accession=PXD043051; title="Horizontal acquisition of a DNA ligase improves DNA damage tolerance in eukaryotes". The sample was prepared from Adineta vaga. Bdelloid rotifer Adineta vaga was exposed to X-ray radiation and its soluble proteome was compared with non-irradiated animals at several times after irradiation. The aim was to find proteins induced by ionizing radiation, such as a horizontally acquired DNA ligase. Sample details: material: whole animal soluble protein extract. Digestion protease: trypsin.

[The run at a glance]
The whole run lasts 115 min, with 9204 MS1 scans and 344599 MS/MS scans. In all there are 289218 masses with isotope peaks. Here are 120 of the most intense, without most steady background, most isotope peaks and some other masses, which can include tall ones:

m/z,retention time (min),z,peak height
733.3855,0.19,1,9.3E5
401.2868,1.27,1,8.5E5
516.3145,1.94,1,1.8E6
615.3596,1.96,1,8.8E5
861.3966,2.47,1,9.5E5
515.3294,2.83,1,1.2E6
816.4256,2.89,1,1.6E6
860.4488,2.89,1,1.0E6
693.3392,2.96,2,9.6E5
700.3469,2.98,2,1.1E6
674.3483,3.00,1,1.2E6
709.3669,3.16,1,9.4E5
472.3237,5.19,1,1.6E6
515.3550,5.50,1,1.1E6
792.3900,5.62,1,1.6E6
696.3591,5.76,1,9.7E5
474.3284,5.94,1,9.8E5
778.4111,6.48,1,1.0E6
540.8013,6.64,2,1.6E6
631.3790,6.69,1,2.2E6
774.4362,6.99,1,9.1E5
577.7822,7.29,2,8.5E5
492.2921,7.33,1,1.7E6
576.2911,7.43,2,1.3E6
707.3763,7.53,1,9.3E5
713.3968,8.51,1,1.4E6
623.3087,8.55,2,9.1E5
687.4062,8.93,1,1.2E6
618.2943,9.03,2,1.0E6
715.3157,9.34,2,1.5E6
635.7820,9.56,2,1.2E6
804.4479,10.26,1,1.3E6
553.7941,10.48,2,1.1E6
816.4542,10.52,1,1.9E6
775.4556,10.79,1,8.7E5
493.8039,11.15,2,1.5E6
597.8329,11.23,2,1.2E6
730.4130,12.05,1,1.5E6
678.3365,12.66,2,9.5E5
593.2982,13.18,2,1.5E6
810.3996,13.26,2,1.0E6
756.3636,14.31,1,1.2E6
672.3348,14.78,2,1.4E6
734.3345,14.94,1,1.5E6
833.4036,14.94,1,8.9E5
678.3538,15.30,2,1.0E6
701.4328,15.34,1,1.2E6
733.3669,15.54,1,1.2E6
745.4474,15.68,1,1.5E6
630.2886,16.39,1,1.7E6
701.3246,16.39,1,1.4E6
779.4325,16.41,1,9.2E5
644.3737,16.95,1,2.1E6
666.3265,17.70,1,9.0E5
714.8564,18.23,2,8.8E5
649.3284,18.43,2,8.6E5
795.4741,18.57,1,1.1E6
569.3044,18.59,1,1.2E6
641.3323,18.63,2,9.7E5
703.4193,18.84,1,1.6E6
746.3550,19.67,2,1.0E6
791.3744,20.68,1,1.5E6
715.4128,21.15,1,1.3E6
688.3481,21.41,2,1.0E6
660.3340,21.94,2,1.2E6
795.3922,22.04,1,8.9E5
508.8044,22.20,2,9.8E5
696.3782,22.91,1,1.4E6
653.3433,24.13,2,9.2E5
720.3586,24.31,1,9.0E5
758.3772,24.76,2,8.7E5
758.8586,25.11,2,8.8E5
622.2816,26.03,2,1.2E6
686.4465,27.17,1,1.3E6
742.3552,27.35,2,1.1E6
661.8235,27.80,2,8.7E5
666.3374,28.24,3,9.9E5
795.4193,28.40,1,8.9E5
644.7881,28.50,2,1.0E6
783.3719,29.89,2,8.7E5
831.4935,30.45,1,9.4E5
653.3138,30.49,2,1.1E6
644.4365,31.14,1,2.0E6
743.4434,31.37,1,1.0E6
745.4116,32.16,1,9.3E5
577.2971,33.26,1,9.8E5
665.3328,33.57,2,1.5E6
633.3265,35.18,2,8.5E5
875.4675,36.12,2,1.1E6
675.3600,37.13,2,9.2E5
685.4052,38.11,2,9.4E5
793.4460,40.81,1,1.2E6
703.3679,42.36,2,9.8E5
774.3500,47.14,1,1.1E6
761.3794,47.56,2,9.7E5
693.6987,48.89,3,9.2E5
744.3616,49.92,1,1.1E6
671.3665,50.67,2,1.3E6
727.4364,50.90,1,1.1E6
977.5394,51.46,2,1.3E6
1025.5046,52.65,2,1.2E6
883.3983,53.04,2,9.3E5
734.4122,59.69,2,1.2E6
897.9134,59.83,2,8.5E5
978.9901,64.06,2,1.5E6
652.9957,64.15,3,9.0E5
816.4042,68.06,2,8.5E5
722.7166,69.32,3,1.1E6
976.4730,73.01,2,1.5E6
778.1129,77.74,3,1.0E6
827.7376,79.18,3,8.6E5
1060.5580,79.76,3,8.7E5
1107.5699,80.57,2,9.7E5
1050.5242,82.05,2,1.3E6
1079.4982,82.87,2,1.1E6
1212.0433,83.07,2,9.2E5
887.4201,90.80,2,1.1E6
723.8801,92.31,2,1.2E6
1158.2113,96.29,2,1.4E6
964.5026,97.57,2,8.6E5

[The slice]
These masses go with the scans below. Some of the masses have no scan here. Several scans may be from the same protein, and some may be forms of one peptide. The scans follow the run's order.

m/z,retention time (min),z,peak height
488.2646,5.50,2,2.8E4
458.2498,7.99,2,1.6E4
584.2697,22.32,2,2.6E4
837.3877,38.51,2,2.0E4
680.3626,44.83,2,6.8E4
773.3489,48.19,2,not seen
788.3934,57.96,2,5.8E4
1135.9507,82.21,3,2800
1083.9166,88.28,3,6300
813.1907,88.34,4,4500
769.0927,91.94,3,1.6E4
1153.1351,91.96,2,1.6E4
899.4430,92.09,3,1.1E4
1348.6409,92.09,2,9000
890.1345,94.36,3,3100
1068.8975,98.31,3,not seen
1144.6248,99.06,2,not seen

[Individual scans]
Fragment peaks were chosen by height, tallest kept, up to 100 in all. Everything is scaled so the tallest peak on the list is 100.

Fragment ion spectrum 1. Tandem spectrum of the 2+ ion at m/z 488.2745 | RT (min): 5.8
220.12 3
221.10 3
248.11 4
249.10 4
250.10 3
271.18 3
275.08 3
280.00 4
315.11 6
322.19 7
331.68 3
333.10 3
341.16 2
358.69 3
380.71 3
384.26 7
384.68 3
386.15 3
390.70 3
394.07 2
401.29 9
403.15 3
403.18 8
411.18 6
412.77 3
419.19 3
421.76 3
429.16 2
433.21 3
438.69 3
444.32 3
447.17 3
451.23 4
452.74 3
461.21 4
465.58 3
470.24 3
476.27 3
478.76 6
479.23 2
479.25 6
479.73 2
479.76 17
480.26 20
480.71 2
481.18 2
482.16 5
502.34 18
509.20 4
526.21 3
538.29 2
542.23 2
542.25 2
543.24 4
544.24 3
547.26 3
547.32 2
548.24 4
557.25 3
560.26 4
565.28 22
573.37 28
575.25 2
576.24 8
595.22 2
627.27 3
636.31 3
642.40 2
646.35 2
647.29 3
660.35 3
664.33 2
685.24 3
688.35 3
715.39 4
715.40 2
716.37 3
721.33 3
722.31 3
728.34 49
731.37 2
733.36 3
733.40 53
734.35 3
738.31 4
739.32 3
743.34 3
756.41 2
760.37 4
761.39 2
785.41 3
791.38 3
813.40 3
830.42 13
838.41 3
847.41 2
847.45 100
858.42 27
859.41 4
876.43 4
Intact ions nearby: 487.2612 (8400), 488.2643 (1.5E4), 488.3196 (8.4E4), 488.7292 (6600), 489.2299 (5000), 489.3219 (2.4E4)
Matched peaks: 401.29 y3, 502.34 y4, 573.37 y5, 733.40 y6, 847.45 y7, 403.18 b3, 688.35 b6, 271.18 y2-NH3, 384.26 y3-NH3, 715.39 y6-H2O, 716.37 y6-NH3, 358.69 y6-NH3^2, 830.42 y7-NH3, 386.15 b3-NH3, 557.25 b5-H2O, 660.35 a6, 479.76 prec-NH3^2, 275.08 int(NC[Carbamidomethyl]), 480.26 prec-NH3^2 M+1
Proposed peptides: {"KNC[Carbamidomethyl]ATLIR": "secure"}
Protein: Sperm-associated antigen 6 (EDS130_LOCUS35030, A0A815JVJ3, Adineta ricciae)

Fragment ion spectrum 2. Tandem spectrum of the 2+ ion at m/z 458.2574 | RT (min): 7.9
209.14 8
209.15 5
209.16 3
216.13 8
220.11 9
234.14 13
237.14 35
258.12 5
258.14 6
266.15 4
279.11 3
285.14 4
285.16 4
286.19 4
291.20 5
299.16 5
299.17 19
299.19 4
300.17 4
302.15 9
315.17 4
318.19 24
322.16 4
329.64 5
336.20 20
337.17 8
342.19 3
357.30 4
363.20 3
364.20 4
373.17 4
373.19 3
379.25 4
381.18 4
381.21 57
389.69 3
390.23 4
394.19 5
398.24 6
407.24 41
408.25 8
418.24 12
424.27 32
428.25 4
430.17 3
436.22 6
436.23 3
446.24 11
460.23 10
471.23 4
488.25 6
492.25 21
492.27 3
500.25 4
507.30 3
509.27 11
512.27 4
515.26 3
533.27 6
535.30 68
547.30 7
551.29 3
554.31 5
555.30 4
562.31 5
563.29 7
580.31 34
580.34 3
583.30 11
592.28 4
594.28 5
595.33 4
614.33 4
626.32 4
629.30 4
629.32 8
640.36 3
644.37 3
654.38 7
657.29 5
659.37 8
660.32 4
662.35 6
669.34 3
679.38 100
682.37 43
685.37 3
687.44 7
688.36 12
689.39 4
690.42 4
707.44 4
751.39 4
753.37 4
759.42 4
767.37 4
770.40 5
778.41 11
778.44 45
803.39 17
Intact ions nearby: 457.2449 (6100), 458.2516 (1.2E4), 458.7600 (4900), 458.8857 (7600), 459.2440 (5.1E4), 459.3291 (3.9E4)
Matched peaks: 234.14 y2, 381.21 y3, 509.27 y4, 580.31 y5, 679.38 y6, 778.44 y7, 237.14 b2, 336.20 b3, 407.24 b4, 535.30 b5, 682.37 b6, 216.13 y2-H2O, 363.20 y3-H2O, 492.25 y4-NH3, 562.31 y5-H2O, 563.29 y5-NH3, 662.35 y6-NH3, 318.19 b3-H2O, 751.39 b7-H2O, 209.14 a2, 379.25 a4, 507.30 a5, 654.38 a6, 398.24 int(VVAQ), 446.24 int(VAQF)
Proposed peptides: {"HVVAQFSK": "secure"}
Protein: Sperm-associated antigen 6 (EDS130_LOCUS35030, A0A815JVJ3, Adineta ricciae)

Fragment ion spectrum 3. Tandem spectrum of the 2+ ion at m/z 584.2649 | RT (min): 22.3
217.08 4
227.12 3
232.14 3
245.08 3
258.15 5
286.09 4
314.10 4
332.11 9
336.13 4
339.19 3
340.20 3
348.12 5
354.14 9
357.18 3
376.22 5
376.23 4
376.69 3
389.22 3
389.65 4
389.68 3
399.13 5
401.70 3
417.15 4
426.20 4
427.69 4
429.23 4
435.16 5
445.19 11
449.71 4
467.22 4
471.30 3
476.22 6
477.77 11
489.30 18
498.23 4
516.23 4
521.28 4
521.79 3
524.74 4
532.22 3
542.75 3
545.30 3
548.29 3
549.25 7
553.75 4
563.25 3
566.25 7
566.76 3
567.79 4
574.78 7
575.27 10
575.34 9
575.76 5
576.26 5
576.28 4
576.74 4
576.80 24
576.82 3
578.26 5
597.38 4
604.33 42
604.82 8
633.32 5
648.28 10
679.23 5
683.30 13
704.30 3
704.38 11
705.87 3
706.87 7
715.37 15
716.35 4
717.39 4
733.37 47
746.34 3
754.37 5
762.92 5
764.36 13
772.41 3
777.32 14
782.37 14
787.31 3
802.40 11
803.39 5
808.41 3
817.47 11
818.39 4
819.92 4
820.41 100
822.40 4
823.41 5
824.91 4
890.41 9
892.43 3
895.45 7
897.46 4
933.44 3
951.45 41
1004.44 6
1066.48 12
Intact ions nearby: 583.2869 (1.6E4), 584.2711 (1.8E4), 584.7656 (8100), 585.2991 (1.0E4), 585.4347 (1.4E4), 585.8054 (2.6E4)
Matched peaks: 376.22 y3, 489.30 y4, 604.33 y5, 733.37 y6, 820.41 y7, 951.45 y8, 476.22 y8^2, 1066.48 y9, 217.08 b2, 348.12 b3, 435.16 b4, 679.23 b6, 471.30 y4-H2O, 715.37 y6-H2O, 716.35 y6-NH3, 802.40 y7-H2O, 803.39 y7-NH3, 401.70 y7-H2O^2, 933.44 y8-H2O, 467.22 y8-H2O^2, 524.74 y9-H2O^2, 417.15 b4-H2O, 245.08 int(ED), 314.10 int(SED-H2O), 332.11 int(SED), 357.18 int(DLQ), 445.19 int(SEDL)
Proposed peptides: {"TDMSEDLQTK": "secure"}
Protein: Sperm-associated antigen 6 (EDS130_LOCUS35030, A0A815JVJ3, Adineta ricciae)

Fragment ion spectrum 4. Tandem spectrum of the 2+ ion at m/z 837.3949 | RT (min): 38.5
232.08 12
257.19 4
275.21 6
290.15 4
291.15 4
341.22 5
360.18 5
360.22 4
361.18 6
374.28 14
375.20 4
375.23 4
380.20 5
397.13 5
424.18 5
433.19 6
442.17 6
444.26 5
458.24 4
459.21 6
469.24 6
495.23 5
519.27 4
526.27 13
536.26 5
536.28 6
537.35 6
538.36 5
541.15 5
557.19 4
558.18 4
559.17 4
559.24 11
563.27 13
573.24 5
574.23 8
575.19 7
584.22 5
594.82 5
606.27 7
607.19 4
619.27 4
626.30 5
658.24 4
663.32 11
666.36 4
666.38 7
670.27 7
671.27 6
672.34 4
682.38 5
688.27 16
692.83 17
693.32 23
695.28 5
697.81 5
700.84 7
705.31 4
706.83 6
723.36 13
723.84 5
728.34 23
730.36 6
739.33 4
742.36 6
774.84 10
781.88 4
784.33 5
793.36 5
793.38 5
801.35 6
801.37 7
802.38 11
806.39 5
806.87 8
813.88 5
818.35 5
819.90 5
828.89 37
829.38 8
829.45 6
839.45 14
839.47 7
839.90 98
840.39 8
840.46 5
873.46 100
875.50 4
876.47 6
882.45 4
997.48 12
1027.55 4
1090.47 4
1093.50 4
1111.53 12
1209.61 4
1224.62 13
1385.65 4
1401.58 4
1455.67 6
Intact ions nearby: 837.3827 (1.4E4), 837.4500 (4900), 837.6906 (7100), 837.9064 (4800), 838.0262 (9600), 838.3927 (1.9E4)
Matched peaks: 275.21 y2, 374.28 y3, 537.35 y4, 666.38 y5, 882.45 y7, 997.48 y8, 1111.53 y9, 1224.62 y10, 692.83 y11^2, 1455.67 y12, 728.34 y12^2, 290.15 b3, 563.27 b5, 1093.50 y9-H2O, 793.36 y13-NH3^2, 828.89 prec-NH3^2, 693.32 y11^2 M+1
Proposed peptides: {"AFAC[Carbamidomethyl]LNDTDEYVKK": "secure"}
Protein: Sperm-associated antigen 6 (EDS130_LOCUS35030, A0A815JVJ3, Adineta ricciae)

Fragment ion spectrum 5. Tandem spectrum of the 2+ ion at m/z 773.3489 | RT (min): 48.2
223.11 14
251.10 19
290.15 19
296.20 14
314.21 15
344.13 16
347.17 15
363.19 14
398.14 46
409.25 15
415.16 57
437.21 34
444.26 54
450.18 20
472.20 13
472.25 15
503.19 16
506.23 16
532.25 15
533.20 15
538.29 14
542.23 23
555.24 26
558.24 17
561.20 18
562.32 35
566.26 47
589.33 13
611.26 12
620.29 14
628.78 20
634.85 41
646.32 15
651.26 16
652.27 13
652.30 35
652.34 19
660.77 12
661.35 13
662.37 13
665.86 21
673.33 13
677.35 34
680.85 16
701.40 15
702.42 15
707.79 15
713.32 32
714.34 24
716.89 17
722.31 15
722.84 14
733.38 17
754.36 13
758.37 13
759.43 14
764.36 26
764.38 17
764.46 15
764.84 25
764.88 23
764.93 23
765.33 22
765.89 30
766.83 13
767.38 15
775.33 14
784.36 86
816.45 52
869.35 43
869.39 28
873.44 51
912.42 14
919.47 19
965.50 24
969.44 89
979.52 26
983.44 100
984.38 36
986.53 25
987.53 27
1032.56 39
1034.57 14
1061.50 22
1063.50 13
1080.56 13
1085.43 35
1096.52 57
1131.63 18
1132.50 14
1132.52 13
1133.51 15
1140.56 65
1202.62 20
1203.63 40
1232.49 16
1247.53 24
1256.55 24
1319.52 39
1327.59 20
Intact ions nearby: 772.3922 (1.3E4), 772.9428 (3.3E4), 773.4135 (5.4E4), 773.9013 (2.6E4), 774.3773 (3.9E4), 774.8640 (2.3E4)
Against scan 4, this peptide measures about 128.09 Da lighter. The peaks in common include scan 4's b3. Moved by the same mass: scan 4's y4 to 409.25 (y3 here), y5 to 538.29 (y4 here), y7 to 754.36 (y6 here), y8 to 869.39 (y7 here), y9 to 983.44 (y8 here).
Matched peaks: 409.25 y3, 538.29 y4, 754.36 y6, 869.39 y7, 983.44 y8, 1096.52 y9, 1256.55 y10, 628.78 y10^2, 1327.59 y11, 290.15 b3, 450.18 b4, 764.84 prec-NH3^2
Proposed peptides: {"AFAC[Carbamidomethyl]LNDTDEYVK": "secure"}
Protein: Sperm-associated antigen 6 (EDS130_LOCUS35030, A0A815JVJ3, Adineta ricciae)

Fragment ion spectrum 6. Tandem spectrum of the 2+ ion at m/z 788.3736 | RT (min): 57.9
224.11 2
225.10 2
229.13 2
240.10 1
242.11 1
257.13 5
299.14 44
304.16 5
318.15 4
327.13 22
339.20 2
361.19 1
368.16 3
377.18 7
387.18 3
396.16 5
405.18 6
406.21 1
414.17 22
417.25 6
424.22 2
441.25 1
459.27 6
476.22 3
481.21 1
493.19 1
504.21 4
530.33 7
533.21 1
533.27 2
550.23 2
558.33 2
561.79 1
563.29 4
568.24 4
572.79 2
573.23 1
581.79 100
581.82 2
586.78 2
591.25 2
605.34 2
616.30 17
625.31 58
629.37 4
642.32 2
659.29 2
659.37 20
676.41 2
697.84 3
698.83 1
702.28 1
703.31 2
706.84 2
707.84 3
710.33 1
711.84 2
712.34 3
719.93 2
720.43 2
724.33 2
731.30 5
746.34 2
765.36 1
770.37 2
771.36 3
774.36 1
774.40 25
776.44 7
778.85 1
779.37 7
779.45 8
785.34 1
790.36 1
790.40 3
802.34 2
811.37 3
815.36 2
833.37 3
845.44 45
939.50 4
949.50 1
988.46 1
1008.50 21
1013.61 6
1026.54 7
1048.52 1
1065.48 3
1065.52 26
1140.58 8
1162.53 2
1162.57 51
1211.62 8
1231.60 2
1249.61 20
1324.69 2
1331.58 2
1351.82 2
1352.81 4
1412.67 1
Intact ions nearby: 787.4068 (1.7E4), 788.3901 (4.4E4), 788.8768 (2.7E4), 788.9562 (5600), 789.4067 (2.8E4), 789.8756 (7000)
Matched peaks: 304.16 y2, 417.25 y3, 530.33 y4, 659.37 y5, 774.40 y6, 845.44 y7, 1008.50 y8, 1065.52 y9, 533.27 y9^2, 1162.57 y10, 581.79 y10^2, 1249.61 y11, 625.31 y11^2, 1412.67 y12, 706.84 y12^2, 327.13 b2, 414.17 b3, 568.24 b5, 731.30 b6, 802.34 b7, 572.79 y10-H2O^2, 1231.60 y11-H2O, 616.30 y11-H2O^2, 697.84 y12-H2O^2, 396.16 b3-H2O, 550.23 b5-H2O, 299.14 a2, 703.31 a6, 779.37 prec-H2O^2, 224.11 int(SPG-H2O), 242.11 int(SPG), 318.15 int(PGY), 405.18 int(YSPG), 504.21 int(PGYAD)
Proposed peptides: {"YYSPGYADELLER": "secure"}
Protein: Sperm-associated antigen 6 (EDS130_LOCUS35030, A0A815JVJ3, Adineta ricciae)

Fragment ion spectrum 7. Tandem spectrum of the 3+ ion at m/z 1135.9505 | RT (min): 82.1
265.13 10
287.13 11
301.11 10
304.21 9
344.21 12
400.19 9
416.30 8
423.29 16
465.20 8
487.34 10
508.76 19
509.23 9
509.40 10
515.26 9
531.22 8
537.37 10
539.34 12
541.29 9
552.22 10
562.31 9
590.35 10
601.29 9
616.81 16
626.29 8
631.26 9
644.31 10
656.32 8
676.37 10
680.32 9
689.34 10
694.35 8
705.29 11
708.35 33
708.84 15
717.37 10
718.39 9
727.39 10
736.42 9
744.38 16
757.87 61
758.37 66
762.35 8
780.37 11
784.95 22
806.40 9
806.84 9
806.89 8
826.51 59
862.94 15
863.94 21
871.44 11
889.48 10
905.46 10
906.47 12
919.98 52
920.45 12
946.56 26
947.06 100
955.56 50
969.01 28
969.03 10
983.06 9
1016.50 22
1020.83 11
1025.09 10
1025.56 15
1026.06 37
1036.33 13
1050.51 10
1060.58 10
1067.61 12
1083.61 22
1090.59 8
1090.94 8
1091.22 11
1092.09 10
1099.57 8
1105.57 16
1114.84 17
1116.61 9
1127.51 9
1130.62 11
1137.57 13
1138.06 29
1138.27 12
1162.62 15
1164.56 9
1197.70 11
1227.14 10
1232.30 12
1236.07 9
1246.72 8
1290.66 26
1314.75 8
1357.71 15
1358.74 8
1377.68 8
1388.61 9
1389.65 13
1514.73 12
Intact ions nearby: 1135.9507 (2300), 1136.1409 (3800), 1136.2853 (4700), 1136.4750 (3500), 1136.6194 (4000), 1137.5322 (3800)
Matched peaks: 416.30 y3, 487.34 y4, 826.51 y7, 955.56 y8, 1083.61 y9, 784.95 y13^2, 946.56 y16^2, 780.37 b7, 1016.50 b9, 708.35 b14^2, 1514.73 b15, 757.87 b15^2, 806.40 b16^2, 862.94 b17^2, 969.01 b19^2, 1025.56 b20^2, 1105.57 b21^2, 1290.66 b24^2, 762.35 b7-H2O, 301.11 int(DAGG), 423.29 int(VPLL), 515.26 int(LC[Carbamidomethyl]LQ), 758.37 b15^2 M+1
Proposed peptides: {"HNAELSQHVVDAGGVPLLVLC[Carbamidomethyl]LQEPEIALKR": "secure"}
Protein: Sperm-associated antigen 6 (EDS130_LOCUS35030, A0A815JVJ3, Adineta ricciae)

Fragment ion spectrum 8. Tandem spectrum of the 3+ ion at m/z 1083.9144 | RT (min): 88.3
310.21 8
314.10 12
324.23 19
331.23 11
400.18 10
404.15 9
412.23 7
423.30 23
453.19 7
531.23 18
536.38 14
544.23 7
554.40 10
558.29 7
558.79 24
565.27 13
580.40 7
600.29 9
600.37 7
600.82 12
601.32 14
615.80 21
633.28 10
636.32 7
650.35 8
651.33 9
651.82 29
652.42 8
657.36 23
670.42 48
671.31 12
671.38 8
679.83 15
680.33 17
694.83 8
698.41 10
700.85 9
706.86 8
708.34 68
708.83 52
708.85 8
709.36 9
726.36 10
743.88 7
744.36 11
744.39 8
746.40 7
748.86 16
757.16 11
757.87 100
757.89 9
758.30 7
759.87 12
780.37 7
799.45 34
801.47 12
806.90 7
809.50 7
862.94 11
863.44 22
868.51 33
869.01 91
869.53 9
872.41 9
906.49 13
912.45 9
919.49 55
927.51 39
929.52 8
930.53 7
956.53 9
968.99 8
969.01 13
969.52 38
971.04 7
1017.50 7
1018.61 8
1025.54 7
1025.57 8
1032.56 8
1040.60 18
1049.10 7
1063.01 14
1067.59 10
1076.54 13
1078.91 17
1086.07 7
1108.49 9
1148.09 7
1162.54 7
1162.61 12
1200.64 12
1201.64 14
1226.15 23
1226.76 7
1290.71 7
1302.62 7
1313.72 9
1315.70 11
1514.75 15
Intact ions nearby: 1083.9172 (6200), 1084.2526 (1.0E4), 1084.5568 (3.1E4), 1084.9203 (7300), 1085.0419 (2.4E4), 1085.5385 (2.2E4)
Relative to scan 7, this peptide measures about 156.11 Da lighter. The peaks in common include scan 7's b7, b14^2, b15, b15^2, b17^2, b19^2 and b20^2. Moved by the same mass, divided by the ion's charge: that scan's y4 to 331.23 (y3 here), y7 to 670.42 (y6 here), y8 to 799.45 (y7 here), y9 to 927.51 (y8 here), y16^2 to 868.51 (y15^2 here).
Matched peaks: 331.23 y3, 670.42 y6, 799.45 y7, 927.51 y8, 1040.60 y9, 1200.64 y10, 600.82 y10^2, 1313.72 y11, 657.36 y11^2, 868.51 y15^2, 565.27 b5, 780.37 b7, 558.29 b10^2, 615.80 b11^2, 651.33 b12^2, 679.83 b13^2, 708.34 b14^2, 1514.75 b15, 757.87 b15^2, 862.94 b17^2, 919.49 b18^2, 969.01 b19^2, 1025.57 b20^2, 1226.15 b23^2, 652.42 y6-H2O, 1290.71 y24-H2O^2, 671.31 b13-NH3^2, 748.86 b15-H2O^2, 324.23 int(PLL), 423.30 int(VPLL), 531.23 int(C[Carbamidomethyl]LQE), 536.38 int(PLLVL), 601.32 y10^2 M+1, 680.33 b13^2 M+1, 863.44 b17^2 M+1, 1201.64 y10 M+1
Proposed peptides: {"HNAELSQHVVDAGGVPLLVLC[Carbamidomethyl]LQEPEIALK": "secure"}
Protein: Sperm-associated antigen 6 (EDS130_LOCUS35030, A0A815JVJ3, Adineta ricciae)

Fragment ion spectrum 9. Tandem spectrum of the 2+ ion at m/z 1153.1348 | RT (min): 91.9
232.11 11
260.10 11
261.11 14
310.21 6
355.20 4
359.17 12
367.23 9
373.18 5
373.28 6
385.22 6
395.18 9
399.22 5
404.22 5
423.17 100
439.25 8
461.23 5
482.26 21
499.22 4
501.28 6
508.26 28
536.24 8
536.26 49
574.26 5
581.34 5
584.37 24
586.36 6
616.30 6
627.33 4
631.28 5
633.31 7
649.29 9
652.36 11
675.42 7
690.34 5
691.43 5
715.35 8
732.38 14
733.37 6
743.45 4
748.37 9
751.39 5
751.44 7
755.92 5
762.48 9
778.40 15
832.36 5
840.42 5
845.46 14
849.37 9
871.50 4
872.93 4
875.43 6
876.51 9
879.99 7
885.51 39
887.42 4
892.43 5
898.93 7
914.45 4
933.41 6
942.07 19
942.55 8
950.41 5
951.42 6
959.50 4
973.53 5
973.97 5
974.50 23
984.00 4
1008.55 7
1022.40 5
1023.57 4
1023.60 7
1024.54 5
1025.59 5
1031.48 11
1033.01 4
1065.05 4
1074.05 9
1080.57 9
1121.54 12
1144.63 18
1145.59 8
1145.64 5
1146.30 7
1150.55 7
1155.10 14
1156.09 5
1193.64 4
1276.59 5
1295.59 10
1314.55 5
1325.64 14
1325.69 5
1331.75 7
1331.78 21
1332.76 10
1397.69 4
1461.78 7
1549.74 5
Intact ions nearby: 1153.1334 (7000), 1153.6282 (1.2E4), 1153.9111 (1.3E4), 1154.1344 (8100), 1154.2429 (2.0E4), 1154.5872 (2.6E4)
Matched peaks: 373.28 y3, 584.37 y5, 871.50 y8, 1008.55 y9, 1331.78 y12, 885.51 y16^2, 942.07 y17^2, 1023.60 y18^2, 260.10 b2, 423.17 b3, 536.26 b4, 633.31 b5, 732.38 b6, 845.46 b7, 974.50 b8, 876.51 y16-H2O^2, 232.11 a2, 395.18 a3, 508.26 a4, 1144.63 prec-NH3^2, 439.25 int(PVLE)
Proposed peptides: {"C[Carbamidomethyl]VYLPVLEPLLHEASPNILK": "secure"}
Protein: Sperm-associated antigen 6 (EDS130_LOCUS35030, A0A815JVJ3, Adineta ricciae)

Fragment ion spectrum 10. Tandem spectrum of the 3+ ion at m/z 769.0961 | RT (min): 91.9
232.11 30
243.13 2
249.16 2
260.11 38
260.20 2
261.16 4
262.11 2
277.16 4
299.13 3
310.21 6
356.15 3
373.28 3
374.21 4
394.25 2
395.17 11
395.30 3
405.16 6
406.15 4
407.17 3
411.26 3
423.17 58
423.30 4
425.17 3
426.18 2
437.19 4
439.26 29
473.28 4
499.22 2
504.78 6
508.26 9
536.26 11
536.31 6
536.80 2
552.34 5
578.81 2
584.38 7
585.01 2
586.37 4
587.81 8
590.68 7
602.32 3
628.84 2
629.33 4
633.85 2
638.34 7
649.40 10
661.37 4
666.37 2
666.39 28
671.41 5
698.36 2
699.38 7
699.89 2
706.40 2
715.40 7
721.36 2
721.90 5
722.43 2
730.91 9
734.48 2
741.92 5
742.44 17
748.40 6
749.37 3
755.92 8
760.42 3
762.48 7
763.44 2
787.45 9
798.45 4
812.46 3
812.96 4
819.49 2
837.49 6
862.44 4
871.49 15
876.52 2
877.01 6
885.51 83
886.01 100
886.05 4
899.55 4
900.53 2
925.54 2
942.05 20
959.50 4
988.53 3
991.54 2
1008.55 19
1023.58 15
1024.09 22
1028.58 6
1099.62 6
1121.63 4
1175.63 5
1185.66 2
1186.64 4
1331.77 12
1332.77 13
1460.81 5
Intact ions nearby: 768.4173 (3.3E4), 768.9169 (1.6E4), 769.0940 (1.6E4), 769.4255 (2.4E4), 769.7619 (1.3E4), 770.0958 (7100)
The same neutral mass as scan 9, in a different charge state and at about the same time. Shared peaks include scan 9's y3, y5, y8, y9, y12, y16^2, y17^2 and y18^2.
Matched peaks: 260.20 y2, 373.28 y3, 584.38 y5, 671.41 y6, 742.44 y7, 871.49 y8, 1008.55 y9, 504.78 y9^2, 1121.63 y10, 1331.77 y12, 666.39 y12^2, 1460.81 y13, 730.91 y13^2, 787.45 y14^2, 885.51 y16^2, 942.05 y17^2, 1023.58 y18^2, 260.11 b2, 423.17 b3, 536.26 b4, 721.90 y13-H2O^2, 876.52 y16-H2O^2, 877.01 y16-NH3^2, 405.16 b3-H2O, 232.11 a2, 395.17 a3, 508.26 a4, 243.13 int(LE), 249.16 int(YL-CO), 277.16 int(YL), 310.21 int(LPV), 374.21 int(YLP), 423.30 int(LPVL), 439.26 int(PVLE), 473.28 int(VYLP), 536.31 int(PVLEP), 649.40 int(PVLEPL), 661.37 int(PLLHEA), 886.01 y16^2 M+1, 1024.09 y18^2 M+1, 1332.77 y12 M+1
Proposed peptides: {"C[Carbamidomethyl]VYLPVLEPLLHEASPNILK": "secure"}
Protein: Sperm-associated antigen 6 (EDS130_LOCUS35030, A0A815JVJ3, Adineta ricciae)

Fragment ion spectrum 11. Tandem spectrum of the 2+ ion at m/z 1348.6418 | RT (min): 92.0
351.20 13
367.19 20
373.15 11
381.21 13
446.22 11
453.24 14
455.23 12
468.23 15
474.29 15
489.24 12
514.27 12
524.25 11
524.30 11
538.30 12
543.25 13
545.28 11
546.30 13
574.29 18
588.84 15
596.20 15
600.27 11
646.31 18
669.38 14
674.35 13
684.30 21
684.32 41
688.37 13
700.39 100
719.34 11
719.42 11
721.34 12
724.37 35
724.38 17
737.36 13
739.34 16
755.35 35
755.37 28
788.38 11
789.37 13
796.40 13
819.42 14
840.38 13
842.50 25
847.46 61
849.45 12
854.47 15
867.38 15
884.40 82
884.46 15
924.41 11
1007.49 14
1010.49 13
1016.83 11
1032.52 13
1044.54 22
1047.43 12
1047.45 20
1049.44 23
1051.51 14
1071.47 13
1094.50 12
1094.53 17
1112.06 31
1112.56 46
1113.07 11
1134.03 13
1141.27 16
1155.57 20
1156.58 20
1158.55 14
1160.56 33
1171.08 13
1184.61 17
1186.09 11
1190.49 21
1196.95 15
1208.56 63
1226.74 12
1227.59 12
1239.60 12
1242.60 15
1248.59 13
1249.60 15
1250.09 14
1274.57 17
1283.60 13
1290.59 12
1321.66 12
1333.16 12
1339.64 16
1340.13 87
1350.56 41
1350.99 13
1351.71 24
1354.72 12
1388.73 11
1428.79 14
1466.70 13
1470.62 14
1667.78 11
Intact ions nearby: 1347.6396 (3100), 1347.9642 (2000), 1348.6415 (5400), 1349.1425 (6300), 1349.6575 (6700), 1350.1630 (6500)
Matched peaks: 474.29 y4, 700.39 y6, 847.46 y7, 1007.49 y8, 1094.53 y9, 1208.56 y10, 1321.66 y11, 1112.06 y19^2, 1155.57 y20^2, 1248.59 y22^2, 684.32 b7, 755.37 b8, 884.40 b9, 1047.45 b10, 1160.56 b11, 1274.57 b12, 1239.60 y22-H2O^2, 737.36 b8-H2O, 1339.64 prec-H2O^2, 1340.13 prec-NH3^2, 1112.56 y19^2 M+1
Proposed peptides: {"AEEGSPLAEYINTINSC[Carbamidomethyl]FPEEVVK": "secure"}
Protein: Sperm-associated antigen 6 (EDS130_LOCUS35030, A0A815JVJ3, Adineta ricciae)

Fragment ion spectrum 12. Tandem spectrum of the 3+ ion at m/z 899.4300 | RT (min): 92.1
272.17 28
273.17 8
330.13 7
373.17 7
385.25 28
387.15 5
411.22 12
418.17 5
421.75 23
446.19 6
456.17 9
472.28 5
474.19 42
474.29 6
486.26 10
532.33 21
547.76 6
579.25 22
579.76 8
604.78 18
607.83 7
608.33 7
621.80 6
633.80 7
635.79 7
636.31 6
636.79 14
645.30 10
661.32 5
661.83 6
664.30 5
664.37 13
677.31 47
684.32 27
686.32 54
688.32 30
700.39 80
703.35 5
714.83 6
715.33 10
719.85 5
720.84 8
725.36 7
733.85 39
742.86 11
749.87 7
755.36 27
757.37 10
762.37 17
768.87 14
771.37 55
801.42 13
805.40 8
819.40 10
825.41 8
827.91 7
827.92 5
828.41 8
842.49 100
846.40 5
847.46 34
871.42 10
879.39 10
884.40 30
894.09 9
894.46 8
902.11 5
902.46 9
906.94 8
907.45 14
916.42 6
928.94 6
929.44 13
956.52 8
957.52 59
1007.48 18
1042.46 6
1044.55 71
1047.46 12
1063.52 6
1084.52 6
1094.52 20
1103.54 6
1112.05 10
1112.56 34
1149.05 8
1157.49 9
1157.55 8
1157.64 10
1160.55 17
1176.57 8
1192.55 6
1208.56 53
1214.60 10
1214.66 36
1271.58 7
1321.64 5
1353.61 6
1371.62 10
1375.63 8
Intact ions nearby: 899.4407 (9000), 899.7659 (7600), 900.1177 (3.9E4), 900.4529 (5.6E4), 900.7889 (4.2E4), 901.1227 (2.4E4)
The same neutral mass as scan 11, at another charge and at about the same time. Shared peaks include scan 11's y4, y6, y7, y8, y9, y10, y11 and y19^2.
Matched peaks: 474.29 y4, 700.39 y6, 847.46 y7, 1007.48 y8, 1094.52 y9, 547.76 y9^2, 1208.56 y10, 604.78 y10^2, 1321.64 y11, 661.32 y11^2, 768.87 y13^2, 825.41 y14^2, 906.94 y15^2, 1063.52 y18^2, 1112.05 y19^2, 330.13 b3, 387.15 b4, 474.19 b5, 684.32 b7, 755.36 b8, 884.40 b9, 1047.46 b10, 1160.55 b11, 1375.63 b13, 703.35 y12-NH3^2, 1103.54 y19-NH3^2, 456.17 b5-H2O, 446.19 a5, 411.22 int(PLAE)
Proposed peptides: {"AEEGSPLAEYINTINSC[Carbamidomethyl]FPEEVVK": "secure"}
Protein: Sperm-associated antigen 6 (EDS130_LOCUS35030, A0A815JVJ3, Adineta ricciae)

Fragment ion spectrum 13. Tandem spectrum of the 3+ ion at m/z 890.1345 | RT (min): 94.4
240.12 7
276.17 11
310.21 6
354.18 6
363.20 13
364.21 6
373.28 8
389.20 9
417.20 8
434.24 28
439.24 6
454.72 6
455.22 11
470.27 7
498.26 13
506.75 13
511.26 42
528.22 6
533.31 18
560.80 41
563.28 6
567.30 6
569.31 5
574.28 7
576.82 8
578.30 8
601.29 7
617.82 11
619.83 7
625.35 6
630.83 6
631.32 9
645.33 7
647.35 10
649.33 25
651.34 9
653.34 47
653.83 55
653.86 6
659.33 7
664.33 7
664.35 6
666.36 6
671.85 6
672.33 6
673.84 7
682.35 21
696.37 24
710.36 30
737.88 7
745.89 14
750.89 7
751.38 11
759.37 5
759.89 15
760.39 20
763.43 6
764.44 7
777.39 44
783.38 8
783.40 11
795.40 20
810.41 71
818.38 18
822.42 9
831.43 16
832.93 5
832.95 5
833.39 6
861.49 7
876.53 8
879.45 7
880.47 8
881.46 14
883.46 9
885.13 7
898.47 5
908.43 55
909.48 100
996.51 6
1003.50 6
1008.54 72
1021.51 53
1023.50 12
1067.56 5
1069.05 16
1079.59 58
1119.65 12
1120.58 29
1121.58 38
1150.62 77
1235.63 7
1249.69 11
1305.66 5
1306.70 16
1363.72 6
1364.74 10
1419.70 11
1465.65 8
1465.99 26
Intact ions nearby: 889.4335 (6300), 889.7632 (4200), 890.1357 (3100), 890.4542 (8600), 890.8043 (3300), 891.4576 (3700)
Matched peaks: 276.17 y2, 363.20 y3, 434.24 y4, 533.31 y5, 696.37 y6, 810.41 y7, 909.48 y8, 1008.54 y9, 1079.59 y10, 1150.62 y11, 1249.69 y12, 625.35 y12^2, 1306.70 y13, 653.86 y13^2, 1363.72 y14, 578.30 b5, 649.33 b6, 777.39 b7, 389.20 b7^2, 908.43 b8, 454.72 b8^2, 1021.51 b9, 511.26 b9^2, 1120.58 b10, 560.80 b10^2, 617.82 b11^2, 1305.66 b12, 653.34 b12^2, 1419.70 b14, 710.36 b14^2, 759.89 b15^2, 795.40 b16^2, 880.47 b18^2, 417.20 y4-NH3, 567.30 y11-NH3^2, 673.84 y14-NH3^2, 631.32 b6-H2O, 759.37 b7-H2O, 1003.50 b9-H2O, 750.89 b15-H2O^2, 751.38 b15-NH3^2, 822.42 b17-NH3^2, 653.83 b12^2 M+1, 760.39 b15^2 M+1, 1121.58 b10 M+1
Proposed peptides: {"HTPELAQMIVNAGGVAAVVNYVASTR": "secure"}
Protein: Sperm-associated antigen 6 (EDS130_LOCUS35030, A0A815JVJ3, Adineta ricciae)

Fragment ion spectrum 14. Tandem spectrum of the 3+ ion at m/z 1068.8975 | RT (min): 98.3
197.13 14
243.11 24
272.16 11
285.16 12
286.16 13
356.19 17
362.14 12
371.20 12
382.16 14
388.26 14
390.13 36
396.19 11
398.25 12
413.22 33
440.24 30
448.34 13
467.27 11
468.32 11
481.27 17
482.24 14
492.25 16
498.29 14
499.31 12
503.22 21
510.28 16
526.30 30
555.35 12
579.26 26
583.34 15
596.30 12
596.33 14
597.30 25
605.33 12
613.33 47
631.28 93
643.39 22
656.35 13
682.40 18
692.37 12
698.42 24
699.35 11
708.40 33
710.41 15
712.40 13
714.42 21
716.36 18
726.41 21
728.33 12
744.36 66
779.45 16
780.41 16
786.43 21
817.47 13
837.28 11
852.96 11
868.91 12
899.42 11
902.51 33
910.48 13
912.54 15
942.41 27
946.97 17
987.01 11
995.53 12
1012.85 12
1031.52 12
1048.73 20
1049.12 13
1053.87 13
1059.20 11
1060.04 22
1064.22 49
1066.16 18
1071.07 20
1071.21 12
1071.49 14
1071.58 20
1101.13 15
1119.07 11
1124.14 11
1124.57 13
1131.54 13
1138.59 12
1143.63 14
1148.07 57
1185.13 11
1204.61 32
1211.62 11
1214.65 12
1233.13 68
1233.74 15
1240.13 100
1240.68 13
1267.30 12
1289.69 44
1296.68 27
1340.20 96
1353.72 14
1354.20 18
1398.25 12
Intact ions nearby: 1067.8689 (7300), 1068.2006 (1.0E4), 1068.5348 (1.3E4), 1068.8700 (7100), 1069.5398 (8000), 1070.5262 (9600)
Matched peaks: 643.39 y6, 714.42 y7, 1143.63 y11, 1214.65 y12, 1148.07 y21^2, 1204.61 y22^2, 1240.13 y23^2, 1296.68 y24^2, 1340.20 y25^2, 285.16 b3, 413.22 b4, 526.30 b5, 613.33 b6, 726.41 b7, 1031.52 b19^2, 712.40 y14-NH3^2, 396.19 b4-NH3, 596.30 b6-NH3, 708.40 b7-H2O, 779.45 b8-H2O, 780.41 b8-NH3, 987.01 b18-H2O^2, 698.42 a7, 356.19 int(INQ)
Proposed peptides: {"GINQLSIALNEETEDHILAATAWALGQIGR": "probable"}
Protein: Sperm-associated antigen 6 (EDS130_LOCUS35030, A0A815JVJ3, Adineta ricciae)

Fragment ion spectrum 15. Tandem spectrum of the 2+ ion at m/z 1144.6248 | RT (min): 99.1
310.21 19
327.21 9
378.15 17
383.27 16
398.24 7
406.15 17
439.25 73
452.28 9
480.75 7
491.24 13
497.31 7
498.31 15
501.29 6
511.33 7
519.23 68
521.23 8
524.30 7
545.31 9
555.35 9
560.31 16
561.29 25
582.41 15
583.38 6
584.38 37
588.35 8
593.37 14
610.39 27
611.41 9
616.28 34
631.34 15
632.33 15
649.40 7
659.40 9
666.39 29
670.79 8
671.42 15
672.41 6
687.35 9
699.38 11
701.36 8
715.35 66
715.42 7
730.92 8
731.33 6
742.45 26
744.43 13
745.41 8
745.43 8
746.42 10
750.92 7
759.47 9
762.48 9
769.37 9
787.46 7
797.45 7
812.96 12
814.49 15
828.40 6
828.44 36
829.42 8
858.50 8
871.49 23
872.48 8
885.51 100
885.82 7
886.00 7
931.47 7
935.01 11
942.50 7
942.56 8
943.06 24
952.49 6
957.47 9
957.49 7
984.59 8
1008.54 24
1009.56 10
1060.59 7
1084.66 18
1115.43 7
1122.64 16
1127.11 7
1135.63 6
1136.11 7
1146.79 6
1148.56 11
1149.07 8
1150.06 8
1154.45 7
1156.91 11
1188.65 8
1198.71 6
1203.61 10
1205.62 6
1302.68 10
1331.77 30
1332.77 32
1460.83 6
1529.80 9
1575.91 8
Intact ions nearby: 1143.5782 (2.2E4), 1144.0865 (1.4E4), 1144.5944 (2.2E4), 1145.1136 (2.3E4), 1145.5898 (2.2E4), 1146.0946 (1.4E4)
Compared with scan 9, this peptide measures about 17.02 Da lighter. Recurring here: scan 9's y5, y8, y9, y12 and y16^2. Shifted by that mass: that scan's b3 to 406.15, b4 to 519.23, b5 to 616.28, b6 to 715.35, b7 to 828.44.
Matched peaks: 584.38 y5, 671.42 y6, 742.45 y7, 871.49 y8, 1008.54 y9, 1331.77 y12, 666.39 y12^2, 1460.83 y13, 730.92 y13^2, 787.46 y14^2, 885.51 y16^2, 406.15 b3, 519.23 b4, 616.28 b5, 715.35 b6, 828.44 b7, 957.47 b8, 378.15 a3, 491.24 a4, 687.35 a6, 1135.63 prec-H2O^2, 1136.11 prec-NH3^2, 310.21 int(LPV), 439.25 int(PVLE), 1332.77 y12 M+1
Proposed peptides: {"C[Pyro-carbamidomethyl]VYLPVLEPLLHEASPNILK": "favoured"}
Protein: Sperm-associated antigen 6 (EDS130_LOCUS35030, A0A815JVJ3, Adineta ricciae), if the peptide is right

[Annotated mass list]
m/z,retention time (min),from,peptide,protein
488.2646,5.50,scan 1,KNC[Carbamidomethyl]ATLIR,Sperm-associated antigen 6 (A0A815JVJ3)
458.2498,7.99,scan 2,HVVAQFSK,Sperm-associated antigen 6 (A0A815JVJ3)
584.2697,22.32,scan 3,TDMSEDLQTK,Sperm-associated antigen 6 (A0A815JVJ3)
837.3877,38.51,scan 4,AFAC[Carbamidomethyl]LNDTDEYVKK,Sperm-associated antigen 6 (A0A815JVJ3)
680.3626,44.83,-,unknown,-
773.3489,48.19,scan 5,AFAC[Carbamidomethyl]LNDTDEYVK,Sperm-associated antigen 6 (A0A815JVJ3)
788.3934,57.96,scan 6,YYSPGYADELLER,Sperm-associated antigen 6 (A0A815JVJ3)
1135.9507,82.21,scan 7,HNAELSQHVVDAGGVPLLVLC[Carbamidomethyl]LQEPEIALKR,Sperm-associated antigen 6 (A0A815JVJ3)
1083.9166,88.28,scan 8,HNAELSQHVVDAGGVPLLVLC[Carbamidomethyl]LQEPEIALK,Sperm-associated antigen 6 (A0A815JVJ3)
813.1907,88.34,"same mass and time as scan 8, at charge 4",HNAELSQHVVDAGGVPLLVLC[Carbamidomethyl]LQEPEIALK,Sperm-associated antigen 6 (A0A815JVJ3)
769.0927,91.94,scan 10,C[Carbamidomethyl]VYLPVLEPLLHEASPNILK,Sperm-associated antigen 6 (A0A815JVJ3)
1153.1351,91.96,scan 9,C[Carbamidomethyl]VYLPVLEPLLHEASPNILK,Sperm-associated antigen 6 (A0A815JVJ3)
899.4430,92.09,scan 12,AEEGSPLAEYINTINSC[Carbamidomethyl]FPEEVVK,Sperm-associated antigen 6 (A0A815JVJ3)
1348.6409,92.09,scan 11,AEEGSPLAEYINTINSC[Carbamidomethyl]FPEEVVK,Sperm-associated antigen 6 (A0A815JVJ3)
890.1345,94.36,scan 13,HTPELAQMIVNAGGVAAVVNYVASTR,Sperm-associated antigen 6 (A0A815JVJ3)
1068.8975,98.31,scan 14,GINQLSIALNEETEDHILAATAWALGQIGR,Sperm-associated antigen 6 (A0A815JVJ3)
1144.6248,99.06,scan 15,C[Pyro-carbamidomethyl]VYLPVLEPLLHEASPNILK (uncertain),"Sperm-associated antigen 6 (A0A815JVJ3), if the peptide is right"

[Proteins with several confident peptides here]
- Scans 1, 2, 3, 4, 5, 6, 7, 8, 9, 10, 11, 12, 13 and 14: 12 peptides of Sperm-associated antigen 6 (EDS130_LOCUS35030, A0A815JVJ3, Adineta ricciae). These scans cover residues 155-185, 256-276, 281-306, 336-365, 390-399, 411-438 and 464-500 of its 508 residues. Scan 15 may belong here too.